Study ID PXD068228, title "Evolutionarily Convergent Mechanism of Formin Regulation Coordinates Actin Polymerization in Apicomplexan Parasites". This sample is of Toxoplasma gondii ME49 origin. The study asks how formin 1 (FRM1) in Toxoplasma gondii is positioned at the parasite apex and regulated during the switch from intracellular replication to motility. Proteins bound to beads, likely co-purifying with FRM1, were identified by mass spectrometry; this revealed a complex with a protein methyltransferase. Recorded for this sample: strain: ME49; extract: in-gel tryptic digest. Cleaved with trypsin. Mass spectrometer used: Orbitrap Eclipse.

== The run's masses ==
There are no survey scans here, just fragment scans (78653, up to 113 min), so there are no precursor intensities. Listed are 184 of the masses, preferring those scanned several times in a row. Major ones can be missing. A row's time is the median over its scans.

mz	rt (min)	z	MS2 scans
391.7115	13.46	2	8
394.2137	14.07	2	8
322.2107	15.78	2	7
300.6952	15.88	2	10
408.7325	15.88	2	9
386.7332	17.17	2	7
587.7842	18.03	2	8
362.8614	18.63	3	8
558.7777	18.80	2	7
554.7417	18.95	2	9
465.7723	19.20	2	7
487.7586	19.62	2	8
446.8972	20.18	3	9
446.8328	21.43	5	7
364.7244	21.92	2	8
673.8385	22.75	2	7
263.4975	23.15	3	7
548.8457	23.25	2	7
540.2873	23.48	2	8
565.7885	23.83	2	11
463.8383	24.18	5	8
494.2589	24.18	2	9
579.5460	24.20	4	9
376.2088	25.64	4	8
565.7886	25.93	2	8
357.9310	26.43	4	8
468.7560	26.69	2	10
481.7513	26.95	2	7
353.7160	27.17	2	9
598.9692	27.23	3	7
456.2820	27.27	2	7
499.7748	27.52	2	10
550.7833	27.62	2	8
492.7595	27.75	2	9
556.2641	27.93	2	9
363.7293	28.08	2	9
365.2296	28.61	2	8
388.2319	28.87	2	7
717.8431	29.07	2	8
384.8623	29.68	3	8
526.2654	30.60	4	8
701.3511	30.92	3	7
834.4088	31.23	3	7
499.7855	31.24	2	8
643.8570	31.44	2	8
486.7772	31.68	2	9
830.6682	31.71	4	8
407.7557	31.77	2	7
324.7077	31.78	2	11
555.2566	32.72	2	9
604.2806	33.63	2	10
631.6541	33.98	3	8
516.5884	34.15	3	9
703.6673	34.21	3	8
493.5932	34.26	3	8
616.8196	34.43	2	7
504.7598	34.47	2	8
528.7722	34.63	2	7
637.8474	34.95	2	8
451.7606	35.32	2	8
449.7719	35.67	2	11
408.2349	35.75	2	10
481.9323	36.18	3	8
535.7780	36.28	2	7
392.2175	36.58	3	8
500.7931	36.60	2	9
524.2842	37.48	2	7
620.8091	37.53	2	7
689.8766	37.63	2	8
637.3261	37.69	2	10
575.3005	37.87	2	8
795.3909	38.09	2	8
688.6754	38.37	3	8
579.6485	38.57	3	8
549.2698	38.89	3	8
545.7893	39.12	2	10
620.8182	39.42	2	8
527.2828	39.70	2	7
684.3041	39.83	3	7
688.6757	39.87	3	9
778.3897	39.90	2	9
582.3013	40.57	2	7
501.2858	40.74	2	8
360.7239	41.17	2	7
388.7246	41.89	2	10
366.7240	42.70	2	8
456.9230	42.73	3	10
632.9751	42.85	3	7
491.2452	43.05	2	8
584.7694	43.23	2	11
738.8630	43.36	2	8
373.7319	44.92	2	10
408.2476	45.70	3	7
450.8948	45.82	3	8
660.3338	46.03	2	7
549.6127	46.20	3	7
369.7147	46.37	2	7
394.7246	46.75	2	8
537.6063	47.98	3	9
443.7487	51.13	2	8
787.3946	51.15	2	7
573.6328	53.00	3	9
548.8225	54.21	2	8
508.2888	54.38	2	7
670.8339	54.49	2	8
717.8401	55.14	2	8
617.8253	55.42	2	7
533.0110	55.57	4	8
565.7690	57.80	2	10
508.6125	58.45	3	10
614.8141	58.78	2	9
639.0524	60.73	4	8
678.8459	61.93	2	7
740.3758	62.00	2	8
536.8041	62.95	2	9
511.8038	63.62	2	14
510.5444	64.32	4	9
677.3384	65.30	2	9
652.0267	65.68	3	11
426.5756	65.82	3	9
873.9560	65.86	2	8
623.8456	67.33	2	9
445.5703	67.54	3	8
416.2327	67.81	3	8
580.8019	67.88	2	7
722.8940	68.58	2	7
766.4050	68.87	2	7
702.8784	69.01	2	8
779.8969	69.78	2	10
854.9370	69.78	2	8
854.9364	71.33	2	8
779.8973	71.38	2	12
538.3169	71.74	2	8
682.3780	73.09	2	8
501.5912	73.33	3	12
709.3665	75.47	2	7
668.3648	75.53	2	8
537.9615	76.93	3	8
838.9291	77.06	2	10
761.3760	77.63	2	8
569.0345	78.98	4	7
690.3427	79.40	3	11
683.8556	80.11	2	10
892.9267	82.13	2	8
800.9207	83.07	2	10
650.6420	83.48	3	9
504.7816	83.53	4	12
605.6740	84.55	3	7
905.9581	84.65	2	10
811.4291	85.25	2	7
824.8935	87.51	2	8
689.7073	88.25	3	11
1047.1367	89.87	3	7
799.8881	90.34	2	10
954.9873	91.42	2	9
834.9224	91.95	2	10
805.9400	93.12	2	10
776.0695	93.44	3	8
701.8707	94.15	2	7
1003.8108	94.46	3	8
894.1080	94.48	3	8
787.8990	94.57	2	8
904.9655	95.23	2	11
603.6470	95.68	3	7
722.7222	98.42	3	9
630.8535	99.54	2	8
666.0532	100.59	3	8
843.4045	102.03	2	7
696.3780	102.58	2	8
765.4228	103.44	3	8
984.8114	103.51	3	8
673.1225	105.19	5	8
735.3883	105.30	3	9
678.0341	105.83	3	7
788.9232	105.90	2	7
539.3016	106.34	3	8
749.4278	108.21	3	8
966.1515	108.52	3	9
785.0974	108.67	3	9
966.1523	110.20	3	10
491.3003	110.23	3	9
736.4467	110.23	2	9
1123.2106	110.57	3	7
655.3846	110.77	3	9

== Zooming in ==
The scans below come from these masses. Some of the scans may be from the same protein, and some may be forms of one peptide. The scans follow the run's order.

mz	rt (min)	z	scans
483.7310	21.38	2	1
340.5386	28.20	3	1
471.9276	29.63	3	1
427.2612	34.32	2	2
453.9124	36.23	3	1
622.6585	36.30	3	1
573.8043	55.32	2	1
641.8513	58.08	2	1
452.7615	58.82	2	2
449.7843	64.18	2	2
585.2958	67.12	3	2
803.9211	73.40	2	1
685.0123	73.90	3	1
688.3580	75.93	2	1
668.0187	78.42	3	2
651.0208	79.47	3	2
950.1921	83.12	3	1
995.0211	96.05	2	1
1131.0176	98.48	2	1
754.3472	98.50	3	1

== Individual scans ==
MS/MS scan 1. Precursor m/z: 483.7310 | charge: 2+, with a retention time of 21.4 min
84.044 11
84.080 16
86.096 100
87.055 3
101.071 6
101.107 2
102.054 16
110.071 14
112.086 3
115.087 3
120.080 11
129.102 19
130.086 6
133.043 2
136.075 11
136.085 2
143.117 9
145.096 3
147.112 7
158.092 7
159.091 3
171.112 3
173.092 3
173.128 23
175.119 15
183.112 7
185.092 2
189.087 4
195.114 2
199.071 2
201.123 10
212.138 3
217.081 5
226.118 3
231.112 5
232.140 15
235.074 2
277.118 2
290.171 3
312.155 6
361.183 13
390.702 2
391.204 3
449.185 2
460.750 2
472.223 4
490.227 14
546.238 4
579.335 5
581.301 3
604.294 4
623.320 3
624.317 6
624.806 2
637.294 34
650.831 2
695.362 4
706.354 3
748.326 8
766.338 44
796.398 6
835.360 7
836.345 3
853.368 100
Sequences that fit:
1. ISEFEEGR (0.99)
Fragment matches: 84.044 = immonium E-18 | 86.096 = immonium L/I | 102.054 = immonium E | 112.086 = immonium R-17 | 120.080 = immonium F | 158.092 = y(1)-17 | 173.128 = a(2) | 175.119 = y(1) | 183.112 = b(2)-18 | 189.087 = internal SE-28 | 199.071 = internal SE-18 | 201.123 = b(2) | 217.081 = internal SE | 232.140 = y(2) | 277.118 = internal EF | 312.155 = b(3)-18 | 361.183 = y(3) | 490.227 = y(4) | 637.294 = y(5) | 748.326 = y(6)-18 | 766.338 = y(6) | 835.360 = y(7)-18 | 836.345 = y(7)-17 | 853.368 = y(7)

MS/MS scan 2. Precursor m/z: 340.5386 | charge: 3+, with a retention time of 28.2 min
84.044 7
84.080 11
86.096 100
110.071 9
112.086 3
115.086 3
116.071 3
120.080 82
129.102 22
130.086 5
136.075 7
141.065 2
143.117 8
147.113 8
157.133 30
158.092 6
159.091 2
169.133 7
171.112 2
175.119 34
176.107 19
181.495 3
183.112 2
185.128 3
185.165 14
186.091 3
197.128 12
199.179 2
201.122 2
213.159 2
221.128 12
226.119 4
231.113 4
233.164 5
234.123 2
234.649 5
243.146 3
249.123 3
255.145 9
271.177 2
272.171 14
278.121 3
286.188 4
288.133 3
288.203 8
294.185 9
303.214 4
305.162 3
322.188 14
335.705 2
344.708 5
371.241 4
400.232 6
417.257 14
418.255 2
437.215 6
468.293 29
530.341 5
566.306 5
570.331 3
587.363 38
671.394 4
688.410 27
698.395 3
Sequences that fit:
1. ALFTGINKR (0.99)
Fragment matches: 84.080 = immonium K-17 | 86.096 = immonium L/I | 112.086 = immonium R-17 | 120.080 = immonium F | 143.117 = internal GI-28 | 157.133 = a(2) | 158.092 = y(1)-17 | 171.112 = internal GI | 175.119 = y(1) | 185.128 = b(2) | 221.128 = internal FT-28 | 231.113 = internal FT-18 | 243.146 = internal NK | 249.123 = internal FT | 286.188 = y(2)-17 | 294.185 = y(5)^2 | 303.214 = y(2) | 335.705 = y(6)-18^2 | 344.708 = y(6)^2 | 400.232 = y(3)-17 | 417.257 = y(3) | 530.341 = y(4) | 570.331 = y(5)-17 | 587.363 = y(5) | 688.410 = y(6)

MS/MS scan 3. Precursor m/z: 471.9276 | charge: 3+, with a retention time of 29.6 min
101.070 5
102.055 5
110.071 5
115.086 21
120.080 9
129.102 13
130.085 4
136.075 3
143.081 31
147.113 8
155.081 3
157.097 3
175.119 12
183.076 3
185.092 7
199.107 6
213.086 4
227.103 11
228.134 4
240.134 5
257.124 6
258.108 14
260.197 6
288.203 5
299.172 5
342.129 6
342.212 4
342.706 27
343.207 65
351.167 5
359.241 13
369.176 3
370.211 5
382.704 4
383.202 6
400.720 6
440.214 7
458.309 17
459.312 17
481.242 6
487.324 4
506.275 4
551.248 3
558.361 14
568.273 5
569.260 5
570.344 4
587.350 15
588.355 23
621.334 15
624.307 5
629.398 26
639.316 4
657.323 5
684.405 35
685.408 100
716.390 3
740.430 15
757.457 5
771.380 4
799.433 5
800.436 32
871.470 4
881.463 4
Sequences that fit:
1. QKEAEAQAANLLK (0.99)
Fragment matches: 101.070 = a(1) | 102.055 = immonium E | 120.080 = b(2)-18^2 | 129.102 = y(1)-18 | 130.085 = y(1)-17 | 147.113 = y(1) | 185.092 = b(3)-17^2 | 240.134 = b(2)-17 | 260.197 = y(2) | 369.176 = b(3)-17 | 440.214 = b(4)-17 | 487.324 = y(4) | 506.275 = y(10)-17^2 | 558.361 = y(5) | 568.273 = b(5)-18 | 569.260 = b(5)-17 | 629.398 = y(6) | 639.316 = b(6)-18 | 657.323 = b(6) | 740.430 = y(7)-17 | 757.457 = y(7)
Likely interfering peptide: AADPEVALR, charge 2, m/z 471.26; its peaks: 143.081 = b(2) | 175.119 = y(1) | 258.108 = b(3) | 288.203 = y(2) | 359.241 = y(3) | 458.309 = y(4) | 587.350 = y(5) | 684.405 = y(6) | 799.433 = y(7)

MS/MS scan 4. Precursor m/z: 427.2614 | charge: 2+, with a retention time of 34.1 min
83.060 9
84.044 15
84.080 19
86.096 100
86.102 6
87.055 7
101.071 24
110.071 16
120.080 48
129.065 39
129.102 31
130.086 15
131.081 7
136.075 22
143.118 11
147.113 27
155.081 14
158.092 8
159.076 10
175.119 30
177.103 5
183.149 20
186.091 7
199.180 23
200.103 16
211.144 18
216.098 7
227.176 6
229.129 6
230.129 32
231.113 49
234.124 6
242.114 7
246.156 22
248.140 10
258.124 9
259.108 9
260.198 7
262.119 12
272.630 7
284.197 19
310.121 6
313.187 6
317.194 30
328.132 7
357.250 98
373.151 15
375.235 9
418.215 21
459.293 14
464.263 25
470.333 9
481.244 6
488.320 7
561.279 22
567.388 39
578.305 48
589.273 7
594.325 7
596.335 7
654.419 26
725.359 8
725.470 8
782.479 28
Sequences that fit:
1. AGASPLPLK (0.99)
Fragment matches: 84.080 = immonium K-17 | 86.096 = immonium L/I | 101.071 = a(2) | 129.065 = b(2) | 129.102 = y(1)-18 | 130.086 = y(1)-17 | 147.113 = y(1) | 200.103 = b(3) | 216.098 = internal GAS | 260.198 = y(2) | 284.197 = y(5)^2 | 357.250 = y(3) | 470.333 = y(4) | 567.388 = y(5) | 594.325 = b(7) | 654.419 = y(6) | 782.479 = y(8)

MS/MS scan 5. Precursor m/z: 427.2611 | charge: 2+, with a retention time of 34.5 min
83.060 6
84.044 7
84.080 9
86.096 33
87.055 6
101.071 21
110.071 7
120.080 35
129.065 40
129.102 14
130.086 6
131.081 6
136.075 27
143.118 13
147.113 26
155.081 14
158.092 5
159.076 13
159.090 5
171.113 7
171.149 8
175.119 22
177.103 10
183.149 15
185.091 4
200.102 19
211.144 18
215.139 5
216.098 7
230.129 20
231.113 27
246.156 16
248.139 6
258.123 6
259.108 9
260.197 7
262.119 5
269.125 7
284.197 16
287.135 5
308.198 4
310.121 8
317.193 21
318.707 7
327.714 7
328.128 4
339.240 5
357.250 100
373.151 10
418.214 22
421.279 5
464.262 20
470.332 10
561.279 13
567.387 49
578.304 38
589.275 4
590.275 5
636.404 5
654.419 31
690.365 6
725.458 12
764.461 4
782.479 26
The same precursor as scan 4 and at about the same time. The peaks in common include that scan's y(1), y(2), y(3), y(4), y(5), y(5)^2, y(6) and y(8).
Sequences that fit:
1. AGASPLPLK (0.99)
Fragment matches: 84.080 = immonium K-17 | 86.096 = immonium L/I | 101.071 = a(2) | 129.065 = b(2) | 129.102 = y(1)-18 | 130.086 = y(1)-17 | 131.081 = internal AS-28 | 147.113 = y(1) | 159.076 = internal AS | 183.149 = internal PL-28 | 185.091 = internal SP | 200.102 = b(3) | 211.144 = internal PL | 216.098 = internal GAS | 260.197 = y(2) | 269.125 = b(4)-18 | 284.197 = y(5)^2 | 287.135 = b(4) | 308.198 = internal PLP | 318.707 = y(6)-18^2 | 327.714 = y(6)^2 | 339.240 = y(3)-18 | 357.250 = y(3) | 421.279 = internal PLPL | 470.332 = y(4) | 567.387 = y(5) | 636.404 = y(6)-18 | 654.419 = y(6) | 725.458 = y(7) | 764.461 = y(8)-18 | 782.479 = y(8)

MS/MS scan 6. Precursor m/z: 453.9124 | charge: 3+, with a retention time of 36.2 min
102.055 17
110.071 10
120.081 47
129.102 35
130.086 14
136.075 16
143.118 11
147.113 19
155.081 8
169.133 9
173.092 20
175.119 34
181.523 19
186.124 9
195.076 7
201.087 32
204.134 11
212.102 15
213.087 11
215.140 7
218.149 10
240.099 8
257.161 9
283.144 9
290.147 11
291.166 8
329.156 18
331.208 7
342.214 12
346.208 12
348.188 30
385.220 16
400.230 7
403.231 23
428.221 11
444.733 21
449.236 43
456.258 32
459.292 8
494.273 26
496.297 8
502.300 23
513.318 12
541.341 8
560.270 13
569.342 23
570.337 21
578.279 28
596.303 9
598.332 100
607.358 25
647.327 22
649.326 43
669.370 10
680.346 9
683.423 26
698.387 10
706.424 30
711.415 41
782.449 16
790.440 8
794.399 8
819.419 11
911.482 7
Sequences that fit:
1. GRDVLGLAETGSGK (0.99)
Fragment matches: 102.055 = immonium E | 129.102 = y(1)-18 | 130.086 = y(1)-17 | 147.113 = y(1) | 186.124 = y(2)-18 | 204.134 = y(2) | 291.166 = y(3) | 329.156 = b(3) | 348.188 = y(4) | 400.230 = a(4) | 428.221 = b(4) | 449.236 = y(5) | 560.270 = y(6)-18 | 570.337 = a(6) | 578.279 = y(6) | 598.332 = b(6) | 683.423 = a(7) | 711.415 = b(7) | 782.449 = b(8) | 819.419 = y(9)
Likely interfering peptide: AEVLYGVR, charge 2, m/z 453.76; its peaks: 175.119 = y(1) | 201.087 = b(2) | 331.208 = y(3) | 494.273 = y(4) | 607.358 = y(5) | 706.424 = y(6)

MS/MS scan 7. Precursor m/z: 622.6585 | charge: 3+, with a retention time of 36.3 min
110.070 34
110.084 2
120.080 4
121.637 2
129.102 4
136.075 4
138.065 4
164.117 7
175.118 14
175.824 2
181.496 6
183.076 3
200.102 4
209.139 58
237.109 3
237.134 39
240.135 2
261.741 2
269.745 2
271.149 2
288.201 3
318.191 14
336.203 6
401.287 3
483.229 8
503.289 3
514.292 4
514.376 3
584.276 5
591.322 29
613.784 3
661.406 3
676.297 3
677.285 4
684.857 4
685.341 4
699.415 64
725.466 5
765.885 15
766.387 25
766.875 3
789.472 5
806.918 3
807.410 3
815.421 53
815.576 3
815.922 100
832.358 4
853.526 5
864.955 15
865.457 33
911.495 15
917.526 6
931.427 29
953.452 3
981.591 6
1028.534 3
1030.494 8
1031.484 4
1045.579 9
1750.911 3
Sequences that fit:
1. HVVYADNRPDPVGASLR (0.99)
Fragment matches: 110.070 = immonium H | 136.075 = immonium Y | 175.118 = y(1) | 209.139 = a(2) | 237.134 = b(2) | 271.149 = internal NR | 288.201 = y(2) | 318.191 = b(3)-18 | 336.203 = b(3) | 483.229 = internal DNRP | 503.289 = y(5) | 584.276 = b(10)^2 | 591.322 = y(11)^2 | 699.415 = y(7) | 765.885 = y(14)^2 | 766.387 = y(14)^2 13C | 815.421 = y(15)^2 | 815.922 = y(15)^2 13C | 864.955 = y(16)^2 | 911.495 = y(9)

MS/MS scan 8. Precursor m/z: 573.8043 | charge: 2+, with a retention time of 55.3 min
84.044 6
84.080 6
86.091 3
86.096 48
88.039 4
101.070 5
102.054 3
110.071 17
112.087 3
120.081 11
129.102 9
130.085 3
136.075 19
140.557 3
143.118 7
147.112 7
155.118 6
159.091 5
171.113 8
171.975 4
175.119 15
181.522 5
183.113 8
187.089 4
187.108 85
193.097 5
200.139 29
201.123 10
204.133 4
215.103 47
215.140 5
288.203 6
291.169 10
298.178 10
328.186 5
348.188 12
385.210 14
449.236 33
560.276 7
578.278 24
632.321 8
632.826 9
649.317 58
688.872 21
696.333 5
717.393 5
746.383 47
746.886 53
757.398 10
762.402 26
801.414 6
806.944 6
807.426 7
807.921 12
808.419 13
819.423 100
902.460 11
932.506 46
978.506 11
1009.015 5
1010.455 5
Relative to scan 6, the neutral mass is about 213.12 Da lighter. The peaks in common include scan 6's y(1), y(2), y(3), y(4), y(5), y(6) and y(9). Moved by the same mass: that scan's b(4) to 215.103 (b(2) here), b(6) to 385.210 (b(4) here).
Sequences that fit:
1. DVLGLAETGSGK (0.99)
Fragment matches: 84.044 = immonium E-18 | 84.080 = immonium K-17 | 86.096 = immonium L/I | 88.039 = a(1) | 102.054 = immonium E | 129.102 = y(1)-18 | 130.085 = y(1)-17 | 143.118 = internal LG-28 | 147.112 = y(1) | 171.113 = internal LG | 187.108 = a(2) | 204.133 = y(2) | 215.103 = b(2) | 291.169 = y(3) | 328.186 = b(3) | 348.188 = y(4) | 385.210 = b(4) | 449.236 = y(5) | 560.276 = y(6)-18 | 578.278 = y(6) | 649.317 = y(7) | 762.402 = y(8) | 801.414 = y(9)-18 | 819.423 = y(9) | 932.506 = y(10)

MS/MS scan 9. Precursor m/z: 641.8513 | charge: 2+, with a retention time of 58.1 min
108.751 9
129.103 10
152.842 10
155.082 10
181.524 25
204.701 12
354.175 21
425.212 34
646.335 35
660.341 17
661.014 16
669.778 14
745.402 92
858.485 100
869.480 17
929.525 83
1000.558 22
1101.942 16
Sequences that fit:
1. AGGPAAIVLC[+57.0215]PTR (0.90)
Fragment matches: 155.082 = internal GP | 354.175 = b(5) | 425.212 = b(6) | 646.335 = y(5) | 745.402 = y(6) | 858.485 = y(7) | 929.525 = y(8) | 1000.558 = y(9)

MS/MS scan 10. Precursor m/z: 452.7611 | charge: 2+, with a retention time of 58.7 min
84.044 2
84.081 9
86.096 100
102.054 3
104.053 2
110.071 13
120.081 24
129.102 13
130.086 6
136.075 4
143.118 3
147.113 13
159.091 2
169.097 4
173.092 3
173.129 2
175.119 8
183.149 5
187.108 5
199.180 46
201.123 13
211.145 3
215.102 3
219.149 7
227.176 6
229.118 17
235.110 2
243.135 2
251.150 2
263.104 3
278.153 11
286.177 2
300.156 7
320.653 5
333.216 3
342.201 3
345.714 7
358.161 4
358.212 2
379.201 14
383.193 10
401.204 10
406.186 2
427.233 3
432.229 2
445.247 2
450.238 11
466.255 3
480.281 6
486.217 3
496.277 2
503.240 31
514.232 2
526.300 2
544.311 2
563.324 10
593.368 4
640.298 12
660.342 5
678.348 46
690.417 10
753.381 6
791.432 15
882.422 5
Sequences that fit:
1. LIDLATMK (0.99)
Fragment matches: 84.081 = immonium K-17 | 86.096 = immonium L/I | 104.053 = immonium M | 129.102 = y(1)-18 | 130.086 = y(1)-17 | 147.113 = y(1) | 173.092 = internal AT | 199.180 = a(2) | 201.123 = internal ID-28 | 227.176 = b(2) | 229.118 = internal ID | 278.153 = y(2) | 286.177 = internal LAT | 300.156 = internal DLA | 342.201 = b(3) | 379.201 = y(3) | 401.204 = internal DLAT | 432.229 = y(4)-18 | 450.238 = y(4) | 563.324 = y(5) | 660.342 = y(6)-18 | 678.348 = y(6) | 791.432 = y(7)

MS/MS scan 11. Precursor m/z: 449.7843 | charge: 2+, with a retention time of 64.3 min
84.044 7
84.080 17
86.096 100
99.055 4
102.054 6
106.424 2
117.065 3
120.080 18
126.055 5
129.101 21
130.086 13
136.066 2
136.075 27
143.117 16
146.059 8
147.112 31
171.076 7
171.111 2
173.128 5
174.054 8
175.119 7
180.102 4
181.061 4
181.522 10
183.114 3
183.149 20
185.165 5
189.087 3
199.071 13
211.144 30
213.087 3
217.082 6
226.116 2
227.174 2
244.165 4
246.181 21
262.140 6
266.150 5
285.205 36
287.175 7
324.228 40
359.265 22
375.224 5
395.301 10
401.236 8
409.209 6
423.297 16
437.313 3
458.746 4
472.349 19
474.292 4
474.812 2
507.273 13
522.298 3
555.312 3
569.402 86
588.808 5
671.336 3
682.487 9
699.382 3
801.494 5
Sequences that fit:
1. ESLPLLVK (0.99)
Fragment matches: 84.044 = immonium E-18 | 84.080 = immonium K-17 | 86.096 = immonium L/I | 102.054 = a(1) | 129.101 = y(1)-18 | 130.086 = y(1)-17 | 147.112 = y(1) | 183.149 = internal LP-28 | 189.087 = a(2) | 199.071 = b(2)-18 | 211.144 = internal LP | 217.082 = b(2) | 227.174 = internal LL | 246.181 = y(2) | 285.205 = y(5)^2 | 324.228 = internal LPL | 359.265 = y(3) | 409.209 = b(4)-18 | 423.297 = internal PLLV | 437.313 = internal LPLL | 472.349 = y(4) | 522.298 = b(5)-18 | 569.402 = y(5) | 682.487 = y(6)

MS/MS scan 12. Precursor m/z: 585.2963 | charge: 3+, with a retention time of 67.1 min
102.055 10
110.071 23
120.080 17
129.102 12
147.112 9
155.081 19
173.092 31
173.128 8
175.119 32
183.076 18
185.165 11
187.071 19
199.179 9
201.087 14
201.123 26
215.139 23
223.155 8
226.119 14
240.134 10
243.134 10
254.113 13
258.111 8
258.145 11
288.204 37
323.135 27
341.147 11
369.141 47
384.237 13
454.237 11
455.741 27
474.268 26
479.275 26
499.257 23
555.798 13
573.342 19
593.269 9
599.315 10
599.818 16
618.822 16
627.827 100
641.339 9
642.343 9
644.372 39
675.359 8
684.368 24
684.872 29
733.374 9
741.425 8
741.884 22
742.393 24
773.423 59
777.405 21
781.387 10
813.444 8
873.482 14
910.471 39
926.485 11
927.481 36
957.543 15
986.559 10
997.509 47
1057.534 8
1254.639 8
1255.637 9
Sequences that fit:
1. EAADIGSLSHEAVGELR (0.99)
Fragment matches: 102.055 = a(1) | 110.071 = immonium H | 173.092 = a(2) | 173.128 = internal SL-28 | 175.119 = y(1) | 183.076 = b(2)-18 | 187.071 = internal AD | 201.087 = b(2) | 201.123 = internal SL | 215.139 = internal EL-28 | 240.134 = internal IGS-18 | 243.134 = internal EL | 254.113 = b(3)-18 | 258.145 = internal IGS | 288.204 = y(2) | 369.141 = b(4)-18 | 455.741 = y(8)^2 | 474.268 = y(4) | 499.257 = y(9)^2 | 555.798 = y(10)^2 | 573.342 = y(5) | 599.315 = y(11)^2 | 618.822 = y(12)-18^2 | 627.827 = y(12)^2 | 644.372 = y(6) | 675.359 = y(13)-18^2 | 684.368 = y(13)^2 | 684.872 = y(13)^2 13C | 733.374 = y(14)-17^2 | 741.884 = y(14)^2 | 742.393 = y(14)^2 13C | 773.423 = y(7) | 777.405 = y(15)^2 | 781.387 = b(16)-18^2 | 910.471 = y(8) | 997.509 = y(9) | 1254.639 = y(12) | 1255.637 = y(12) 13C

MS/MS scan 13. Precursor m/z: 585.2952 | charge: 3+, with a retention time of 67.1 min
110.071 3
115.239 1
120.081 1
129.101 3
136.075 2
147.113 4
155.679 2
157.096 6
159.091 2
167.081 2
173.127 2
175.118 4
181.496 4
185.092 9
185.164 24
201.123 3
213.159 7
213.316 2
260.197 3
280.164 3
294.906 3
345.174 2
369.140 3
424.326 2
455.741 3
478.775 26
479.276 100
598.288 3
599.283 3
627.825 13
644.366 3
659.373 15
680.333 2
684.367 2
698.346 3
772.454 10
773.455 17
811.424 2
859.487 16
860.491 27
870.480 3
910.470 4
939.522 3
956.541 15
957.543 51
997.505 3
The same precursor as scan 12 and at about the same time. The peaks in common include scan 12's y(1), y(6), y(8), y(8)^2, y(9), y(12)^2 and y(13)^2.
Sequences that fit:
1. EAADIGSLSHEAVGELR (0.90)
Fragment matches: 110.071 = immonium H | 175.118 = y(1) | 369.140 = b(4)-18 | 455.741 = y(8)^2 | 627.825 = y(12)^2 | 644.366 = y(6) | 684.367 = y(13)^2 | 910.470 = y(8) | 997.505 = y(9)
Likely interfering peptide: VLPSIGNEVLK, charge 2, m/z 584.85; its peaks: 147.113 = y(1) | 213.159 = b(2) | 260.197 = y(2) | 659.373 = y(6) | 772.454 = y(7) | 859.487 = y(8) | 956.541 = y(9)

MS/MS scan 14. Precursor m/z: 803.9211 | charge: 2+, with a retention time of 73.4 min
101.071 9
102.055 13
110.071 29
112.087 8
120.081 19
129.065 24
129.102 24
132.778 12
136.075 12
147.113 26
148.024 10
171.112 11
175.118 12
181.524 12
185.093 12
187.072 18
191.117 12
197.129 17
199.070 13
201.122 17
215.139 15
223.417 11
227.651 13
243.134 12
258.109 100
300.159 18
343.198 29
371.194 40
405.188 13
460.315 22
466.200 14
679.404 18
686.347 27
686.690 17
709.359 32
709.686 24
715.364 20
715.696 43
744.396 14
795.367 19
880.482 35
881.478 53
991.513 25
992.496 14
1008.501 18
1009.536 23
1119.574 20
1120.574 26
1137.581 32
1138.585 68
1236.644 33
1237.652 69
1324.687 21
Sequences that fit:
1. AGEIVEQGSFETLVK (0.99)
Fragment matches: 101.071 = a(2) | 102.055 = immonium E | 120.081 = immonium F | 129.065 = b(2) | 129.102 = y(1)-18 | 147.113 = y(1) | 258.109 = b(3) | 343.198 = a(4) | 371.194 = b(4) | 460.315 = y(4) | 709.359 = b(7)-18 | 880.482 = y(8) | 991.513 = y(9)-17 | 1119.574 = y(10)-18 | 1120.574 = y(10)-17 | 1137.581 = y(10) | 1236.644 = y(11)

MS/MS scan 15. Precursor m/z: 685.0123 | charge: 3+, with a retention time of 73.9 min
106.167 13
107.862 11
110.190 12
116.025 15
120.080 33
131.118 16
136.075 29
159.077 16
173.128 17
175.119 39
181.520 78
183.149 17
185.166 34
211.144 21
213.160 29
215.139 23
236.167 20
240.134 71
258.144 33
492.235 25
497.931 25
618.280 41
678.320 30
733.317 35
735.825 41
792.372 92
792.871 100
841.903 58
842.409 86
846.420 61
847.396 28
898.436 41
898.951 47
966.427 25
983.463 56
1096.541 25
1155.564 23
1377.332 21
Sequences that fit:
1. ASVLVLDEATAHLDAENER (0.99)
Fragment matches: 159.077 = b(2) | 175.119 = y(1) | 185.166 = internal VL-28 | 213.160 = internal VL | 240.134 = b(3)-18 | 258.144 = b(3) | 492.235 = y(8)^2 | 618.280 = y(5) | 678.320 = y(12)^2 | 733.317 = y(6) | 735.825 = y(13)^2 | 792.372 = y(14)^2 | 792.871 = y(14)^2 13C | 841.903 = y(15)^2 | 842.409 = y(15)^2 13C | 898.436 = y(16)^2 | 966.427 = y(8)-17 | 983.463 = y(8)

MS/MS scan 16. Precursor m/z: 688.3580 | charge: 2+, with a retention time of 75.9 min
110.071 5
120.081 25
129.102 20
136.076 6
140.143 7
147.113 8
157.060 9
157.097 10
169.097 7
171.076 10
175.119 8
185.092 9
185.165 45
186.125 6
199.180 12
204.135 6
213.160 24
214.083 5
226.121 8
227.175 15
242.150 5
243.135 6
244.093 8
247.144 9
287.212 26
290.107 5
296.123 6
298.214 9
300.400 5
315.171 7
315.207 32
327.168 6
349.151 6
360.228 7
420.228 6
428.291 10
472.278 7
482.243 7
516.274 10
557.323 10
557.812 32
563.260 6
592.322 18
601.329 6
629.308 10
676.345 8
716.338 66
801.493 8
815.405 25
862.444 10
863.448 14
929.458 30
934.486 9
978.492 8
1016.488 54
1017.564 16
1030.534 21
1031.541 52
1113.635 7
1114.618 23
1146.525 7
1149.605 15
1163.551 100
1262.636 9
Sequences that fit:
1. IVFSNVSFSYGR (0.90)
Fragment matches: 120.081 = immonium F | 136.076 = immonium Y | 175.119 = y(1) | 185.165 = a(2) | 213.160 = b(2) | 247.144 = internal VF | 349.151 = internal FSN | 360.228 = b(3) | 482.243 = y(4) | 629.308 = y(5) | 716.338 = y(6) | 815.405 = y(7) | 929.458 = y(8) | 1016.488 = y(9) | 1146.525 = y(10)-17 | 1163.551 = y(10) | 1262.636 = y(11)
Likely interfering peptide: GVSTPASVLDC[+57.0215]LR, charge 2, m/z 687.86; its peaks: 157.097 = b(2) | 563.260 = y(4) | 676.345 = y(5) | 862.444 = y(7) | 1030.534 = y(9)

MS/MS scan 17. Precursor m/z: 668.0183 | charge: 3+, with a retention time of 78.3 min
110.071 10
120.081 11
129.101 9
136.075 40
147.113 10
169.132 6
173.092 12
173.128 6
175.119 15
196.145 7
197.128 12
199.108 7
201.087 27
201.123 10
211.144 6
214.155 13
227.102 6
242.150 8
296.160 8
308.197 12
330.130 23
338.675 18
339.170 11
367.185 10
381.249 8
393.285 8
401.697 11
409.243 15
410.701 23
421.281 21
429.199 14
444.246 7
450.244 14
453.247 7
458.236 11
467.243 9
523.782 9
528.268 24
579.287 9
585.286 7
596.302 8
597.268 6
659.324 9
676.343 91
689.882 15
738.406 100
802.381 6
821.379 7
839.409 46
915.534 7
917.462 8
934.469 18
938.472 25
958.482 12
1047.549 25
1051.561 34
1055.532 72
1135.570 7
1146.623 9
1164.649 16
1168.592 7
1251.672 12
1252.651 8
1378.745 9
Sequences that fit:
1. QLASVDHSILVYPEFQR (0.99)
Fragment matches: 110.071 = immonium H | 120.081 = immonium F | 136.075 = immonium Y | 173.128 = internal SI-28 | 175.119 = y(1) | 199.108 = internal PE-28 | 201.123 = internal SI | 214.155 = a(2) | 227.102 = internal PE | 242.150 = b(2) | 296.160 = b(3)-17 | 338.675 = y(5)^2 | 367.185 = b(7)-18^2 | 410.701 = b(8)-18^2 | 450.244 = y(3) | 467.243 = b(9)-18^2 | 523.782 = b(10)-18^2 | 579.287 = y(4) | 596.302 = b(6)-18 | 659.324 = y(5)-17 | 676.343 = y(5) | 821.379 = b(8)-17 | 839.409 = y(6) | 934.469 = b(9)-17 | 938.472 = y(7) | 1047.549 = b(10)-17 | 1051.561 = y(8) | 1146.623 = b(11)-17 | 1164.649 = y(9) | 1251.672 = y(10)
Likely interfering peptide: AEEVVPPLLPPGKWEGER, charge 3, m/z 668.36; its peaks: 201.087 = b(2) | 330.130 = b(3) | 429.199 = b(4) | 528.268 = b(5) | 1055.532 = y(9) | 1378.745 = y(12)

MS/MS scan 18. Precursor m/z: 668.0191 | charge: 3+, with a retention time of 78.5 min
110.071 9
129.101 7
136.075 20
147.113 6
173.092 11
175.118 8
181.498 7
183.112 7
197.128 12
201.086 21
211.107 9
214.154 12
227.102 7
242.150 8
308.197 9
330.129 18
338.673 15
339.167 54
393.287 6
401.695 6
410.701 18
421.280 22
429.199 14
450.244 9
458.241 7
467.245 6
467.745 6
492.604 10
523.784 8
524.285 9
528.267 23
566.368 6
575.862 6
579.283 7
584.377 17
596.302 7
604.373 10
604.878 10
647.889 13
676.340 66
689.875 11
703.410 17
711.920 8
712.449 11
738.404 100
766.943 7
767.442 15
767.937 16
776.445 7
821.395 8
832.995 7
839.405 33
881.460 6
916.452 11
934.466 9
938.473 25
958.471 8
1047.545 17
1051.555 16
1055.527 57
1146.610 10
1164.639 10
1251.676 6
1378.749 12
The same precursor as scan 17 and at about the same time. The peaks in common include that scan's y(4), y(5), y(5)^2, y(6), y(7), y(8), y(9) and y(10).
Sequences that fit:
1. QLASVDHSILVYPEFQR (0.99)
Fragment matches: 110.071 = immonium H | 136.075 = immonium Y | 175.118 = y(1) | 214.154 = a(2) | 242.150 = b(2) | 338.673 = y(5)^2 | 410.701 = b(8)-18^2 | 450.244 = y(3) | 467.245 = b(9)-18^2 | 467.745 = b(9)-18^2 13C | 523.784 = b(10)-18^2 | 524.285 = b(10)-18^2 13C | 579.283 = y(4) | 596.302 = b(6)-18 | 676.340 = y(5) | 821.395 = y(6)-18 | 839.405 = y(6) | 934.466 = b(9)-17 | 938.473 = y(7) | 1047.545 = b(10)-17 | 1051.555 = y(8) | 1146.610 = b(11)-17 | 1164.639 = y(9) | 1251.676 = y(10)
Likely interfering peptide: AEEVVPPLLPPGKWEGER, charge 3, m/z 668.36; its peaks: 201.086 = b(2) | 330.129 = b(3) | 429.199 = b(4) | 528.267 = b(5) | 958.471 = y(8) | 1055.527 = y(9) | 1378.749 = y(12)

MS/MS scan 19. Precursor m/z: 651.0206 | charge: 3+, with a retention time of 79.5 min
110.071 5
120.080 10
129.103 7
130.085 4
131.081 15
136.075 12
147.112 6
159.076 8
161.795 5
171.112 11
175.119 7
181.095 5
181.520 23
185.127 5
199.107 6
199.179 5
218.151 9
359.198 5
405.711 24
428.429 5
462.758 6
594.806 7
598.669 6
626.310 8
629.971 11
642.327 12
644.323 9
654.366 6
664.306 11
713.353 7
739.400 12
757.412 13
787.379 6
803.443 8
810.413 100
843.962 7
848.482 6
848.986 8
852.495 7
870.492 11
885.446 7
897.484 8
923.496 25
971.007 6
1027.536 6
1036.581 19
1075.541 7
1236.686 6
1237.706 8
Sequences that fit:
1. SAPTSSLASLLLPAHASEAK (0.99)
Fragment matches: 110.071 = immonium H | 129.103 = y(1)-18 | 130.085 = y(1)-17 | 131.081 = a(2) | 147.112 = y(1) | 159.076 = b(2) | 171.112 = internal PT-28 | 181.095 = internal PT-18 | 185.127 = internal LA | 199.107 = internal PT | 218.151 = y(2) | 405.711 = y(8)^2 | 626.310 = b(7)-18 | 642.327 = y(6) | 644.323 = b(7) | 654.366 = y(13)^2 | 713.353 = y(7) | 810.413 = y(8) | 848.482 = y(17)^2 | 848.986 = y(17)^2 13C | 897.484 = b(10)-18 | 923.496 = y(9) | 1036.581 = y(10) | 1236.686 = y(12)

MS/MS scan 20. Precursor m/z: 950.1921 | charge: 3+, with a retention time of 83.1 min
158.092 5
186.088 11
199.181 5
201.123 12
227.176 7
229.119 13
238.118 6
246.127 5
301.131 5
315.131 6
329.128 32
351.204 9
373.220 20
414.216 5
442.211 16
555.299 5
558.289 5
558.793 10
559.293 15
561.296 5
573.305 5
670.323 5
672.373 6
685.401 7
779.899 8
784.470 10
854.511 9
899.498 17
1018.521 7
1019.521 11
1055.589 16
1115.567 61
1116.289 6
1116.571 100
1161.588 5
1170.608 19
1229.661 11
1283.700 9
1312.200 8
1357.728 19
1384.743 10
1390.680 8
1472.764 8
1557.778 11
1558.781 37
Sequences that fit:
1. LLTQELRPQQGTVTLDGVDVQAIPTR (0.90)
Fragment matches: 158.092 = y(1)-17 | 199.181 = a(2) | 227.176 = b(2) | 373.220 = y(3) | 685.401 = y(6) | 784.470 = y(7) | 854.511 = b(7) | 899.498 = y(8) | 1055.589 = y(10) | 1170.608 = y(11) | 1229.661 = b(23)-18^2 | 1283.700 = y(12) | 1384.743 = y(13)

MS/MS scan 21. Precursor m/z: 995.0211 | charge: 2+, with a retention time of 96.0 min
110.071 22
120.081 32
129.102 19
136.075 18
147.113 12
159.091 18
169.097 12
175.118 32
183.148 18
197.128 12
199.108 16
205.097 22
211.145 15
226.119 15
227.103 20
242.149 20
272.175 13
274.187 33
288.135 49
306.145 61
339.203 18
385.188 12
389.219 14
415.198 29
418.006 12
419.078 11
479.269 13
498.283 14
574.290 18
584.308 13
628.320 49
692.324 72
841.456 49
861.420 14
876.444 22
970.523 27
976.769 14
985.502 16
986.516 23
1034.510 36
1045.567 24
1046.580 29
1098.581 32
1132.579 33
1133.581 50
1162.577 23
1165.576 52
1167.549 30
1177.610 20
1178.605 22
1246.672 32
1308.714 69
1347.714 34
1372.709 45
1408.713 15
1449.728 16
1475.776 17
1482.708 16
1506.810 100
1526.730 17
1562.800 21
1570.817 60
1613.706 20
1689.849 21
Sequences that fit:
1. GFTLPTPIQSAAIPC[+57.0215]LM[+15.9949]R (0.99)
Fragment matches: 120.081 = immonium F | 175.118 = y(1) | 205.097 = b(2) | 288.135 = b(3)-18 | 306.145 = b(3) | 339.203 = internal PIQ | 628.320 = y(5)-64 | 692.324 = y(5) | 876.444 = y(7) | 986.516 = prec-17^2 | 1034.510 = y(9) | 1098.581 = y(10)-64 | 1162.577 = y(10) | 1308.714 = y(12)-64 | 1372.709 = y(12) | 1506.810 = y(14)-64 | 1570.817 = y(14)

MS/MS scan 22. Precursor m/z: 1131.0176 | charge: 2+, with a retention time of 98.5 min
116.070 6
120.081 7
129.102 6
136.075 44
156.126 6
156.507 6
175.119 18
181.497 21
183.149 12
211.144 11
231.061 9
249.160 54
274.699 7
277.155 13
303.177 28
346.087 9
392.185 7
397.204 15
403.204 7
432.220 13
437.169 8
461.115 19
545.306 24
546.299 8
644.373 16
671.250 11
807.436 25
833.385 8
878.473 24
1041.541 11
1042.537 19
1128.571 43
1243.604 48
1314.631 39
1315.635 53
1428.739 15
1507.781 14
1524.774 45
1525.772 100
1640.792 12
Sequences that fit:
1. YIDDDDPLADSYAYVLEQR (0.99)
Fragment matches: 136.075 = immonium Y | 175.119 = y(1) | 183.149 = internal PL-28 | 211.144 = internal PL | 231.061 = internal DD | 249.160 = a(2) | 277.155 = b(2) | 303.177 = y(2) | 346.087 = internal DDD | 392.185 = b(3) | 432.220 = y(3) | 437.169 = internal ADSY | 461.115 = internal DDDD | 545.306 = y(4) | 644.373 = y(5) | 807.436 = y(6) | 878.473 = y(7) | 1041.541 = y(8) | 1128.571 = y(9) | 1243.604 = y(10) | 1314.631 = y(11) | 1315.635 = y(11) 13C | 1524.774 = y(13)

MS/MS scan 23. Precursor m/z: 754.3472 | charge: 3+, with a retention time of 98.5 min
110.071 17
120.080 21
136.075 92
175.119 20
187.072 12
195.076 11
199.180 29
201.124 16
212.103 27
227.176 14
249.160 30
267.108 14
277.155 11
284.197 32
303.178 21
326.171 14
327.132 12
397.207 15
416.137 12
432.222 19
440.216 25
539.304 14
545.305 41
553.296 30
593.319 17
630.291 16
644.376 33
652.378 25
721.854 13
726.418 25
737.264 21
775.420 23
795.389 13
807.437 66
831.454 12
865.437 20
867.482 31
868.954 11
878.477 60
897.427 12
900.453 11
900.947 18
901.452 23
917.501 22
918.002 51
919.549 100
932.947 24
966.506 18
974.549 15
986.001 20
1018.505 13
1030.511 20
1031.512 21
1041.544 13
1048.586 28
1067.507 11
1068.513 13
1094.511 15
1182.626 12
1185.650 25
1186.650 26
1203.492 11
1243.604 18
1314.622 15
Same neutral mass as scan 22, at another charge and at about the same time. The peaks in common include that scan's y(3), y(4), y(5), y(6), y(7), y(8), y(10) and y(11).
Sequences that fit:
1. YIDDDDPLADSYAYVLEQR (0.99)
Fragment matches: 136.075 = immonium Y | 175.119 = y(1) | 249.160 = a(2) | 277.155 = b(2) | 303.178 = y(2) | 326.171 = internal DPL | 397.207 = internal DPLA | 432.222 = y(3) | 545.305 = y(4) | 644.376 = y(5) | 737.264 = b(6) | 807.437 = y(6) | 878.477 = y(7) | 1041.544 = y(8) | 1243.604 = y(10) | 1314.622 = y(11)

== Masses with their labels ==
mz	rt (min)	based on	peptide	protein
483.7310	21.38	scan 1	ISEFEEGR	ABC transporter transmembrane region domain-containing protein (A0A125YYJ9)
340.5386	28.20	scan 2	ALFTGINKR	DEAD/DEAH box helicase domain-containing protein (S8F605)
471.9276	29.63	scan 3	QKEAEAQAANLLK	DEAD/DEAH box helicase domain-containing protein (S8F605)
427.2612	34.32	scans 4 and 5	AGASPLPLK	DEAD/DEAH box helicase domain-containing protein (S8F605)
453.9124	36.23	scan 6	GRDVLGLAETGSGK	DEAD/DEAH box helicase domain-containing protein (S8F605)
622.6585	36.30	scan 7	HVVYADNRPDPVGASLR	DEAD/DEAH box helicase domain-containing protein (S8F605)
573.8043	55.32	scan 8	DVLGLAETGSGK	DEAD/DEAH box helicase domain-containing protein (S8F605)
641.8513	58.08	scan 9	AGGPAAIVLC[+57.0215]PTR	DEAD/DEAH box helicase domain-containing protein (S8F605)
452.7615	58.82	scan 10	LIDLATMK	DEAD/DEAH box helicase domain-containing protein (S8F605)
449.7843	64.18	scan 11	ESLPLLVK	ABC transporter transmembrane region domain-containing protein (A0A125YYJ9)
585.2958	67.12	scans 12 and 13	EAADIGSLSHEAVGELR	DEAD/DEAH box helicase domain-containing protein (S8F605)
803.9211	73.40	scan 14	AGEIVEQGSFETLVK	ABC transporter transmembrane region domain-containing protein (A0A125YYJ9)
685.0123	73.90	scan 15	ASVLVLDEATAHLDAENER	ABC transporter transmembrane region domain-containing protein (A0A125YYJ9)
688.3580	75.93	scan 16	IVFSNVSFSYGR	ABC transporter transmembrane region domain-containing protein (A0A125YYJ9)
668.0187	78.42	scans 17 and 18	QLASVDHSILVYPEFQR	DEAD/DEAH box helicase domain-containing protein (S8F605)
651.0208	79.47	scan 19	SAPTSSLASLLLPAHASEAK	ABC transporter transmembrane region domain-containing protein (A0A125YYJ9)
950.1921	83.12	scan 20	LLTQELRPQQGTVTLDGVDVQAIPTR	ABC transporter transmembrane region domain-containing protein (A0A125YYJ9)
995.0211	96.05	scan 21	GFTLPTPIQSAAIPC[+57.0215]LM[+15.9949]R	DEAD/DEAH box helicase domain-containing protein (S8F605)
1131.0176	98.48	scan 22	YIDDDDPLADSYAYVLEQR	DEAD/DEAH box helicase domain-containing protein (S8F605)
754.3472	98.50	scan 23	YIDDDDPLADSYAYVLEQR	DEAD/DEAH box helicase domain-containing protein (S8F605)

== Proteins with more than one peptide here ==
- Scans 1, 11, 14, 15, 16, 19 and 20: 7 peptides of ABC transporter transmembrane region domain-containing protein (TGME49_209190, A0A125YYJ9). These scans cover residues 438-453, 467-478, 486-505, 556-581, 679-697 and 755-769 of its 798 residues.
- Scans 2, 3, 4, 5, 6, 7, 8, 9, 10, 12, 13, 17, 18, 21, 22 and 23: 12 peptides of DEAD/DEAH box helicase domain-containing protein (TGME49_203220, S8F605). These scans cover residues 91-122, 147-163, 168-184, 213-253, 278-307, 326-334 and 365-372 of its 1144 residues.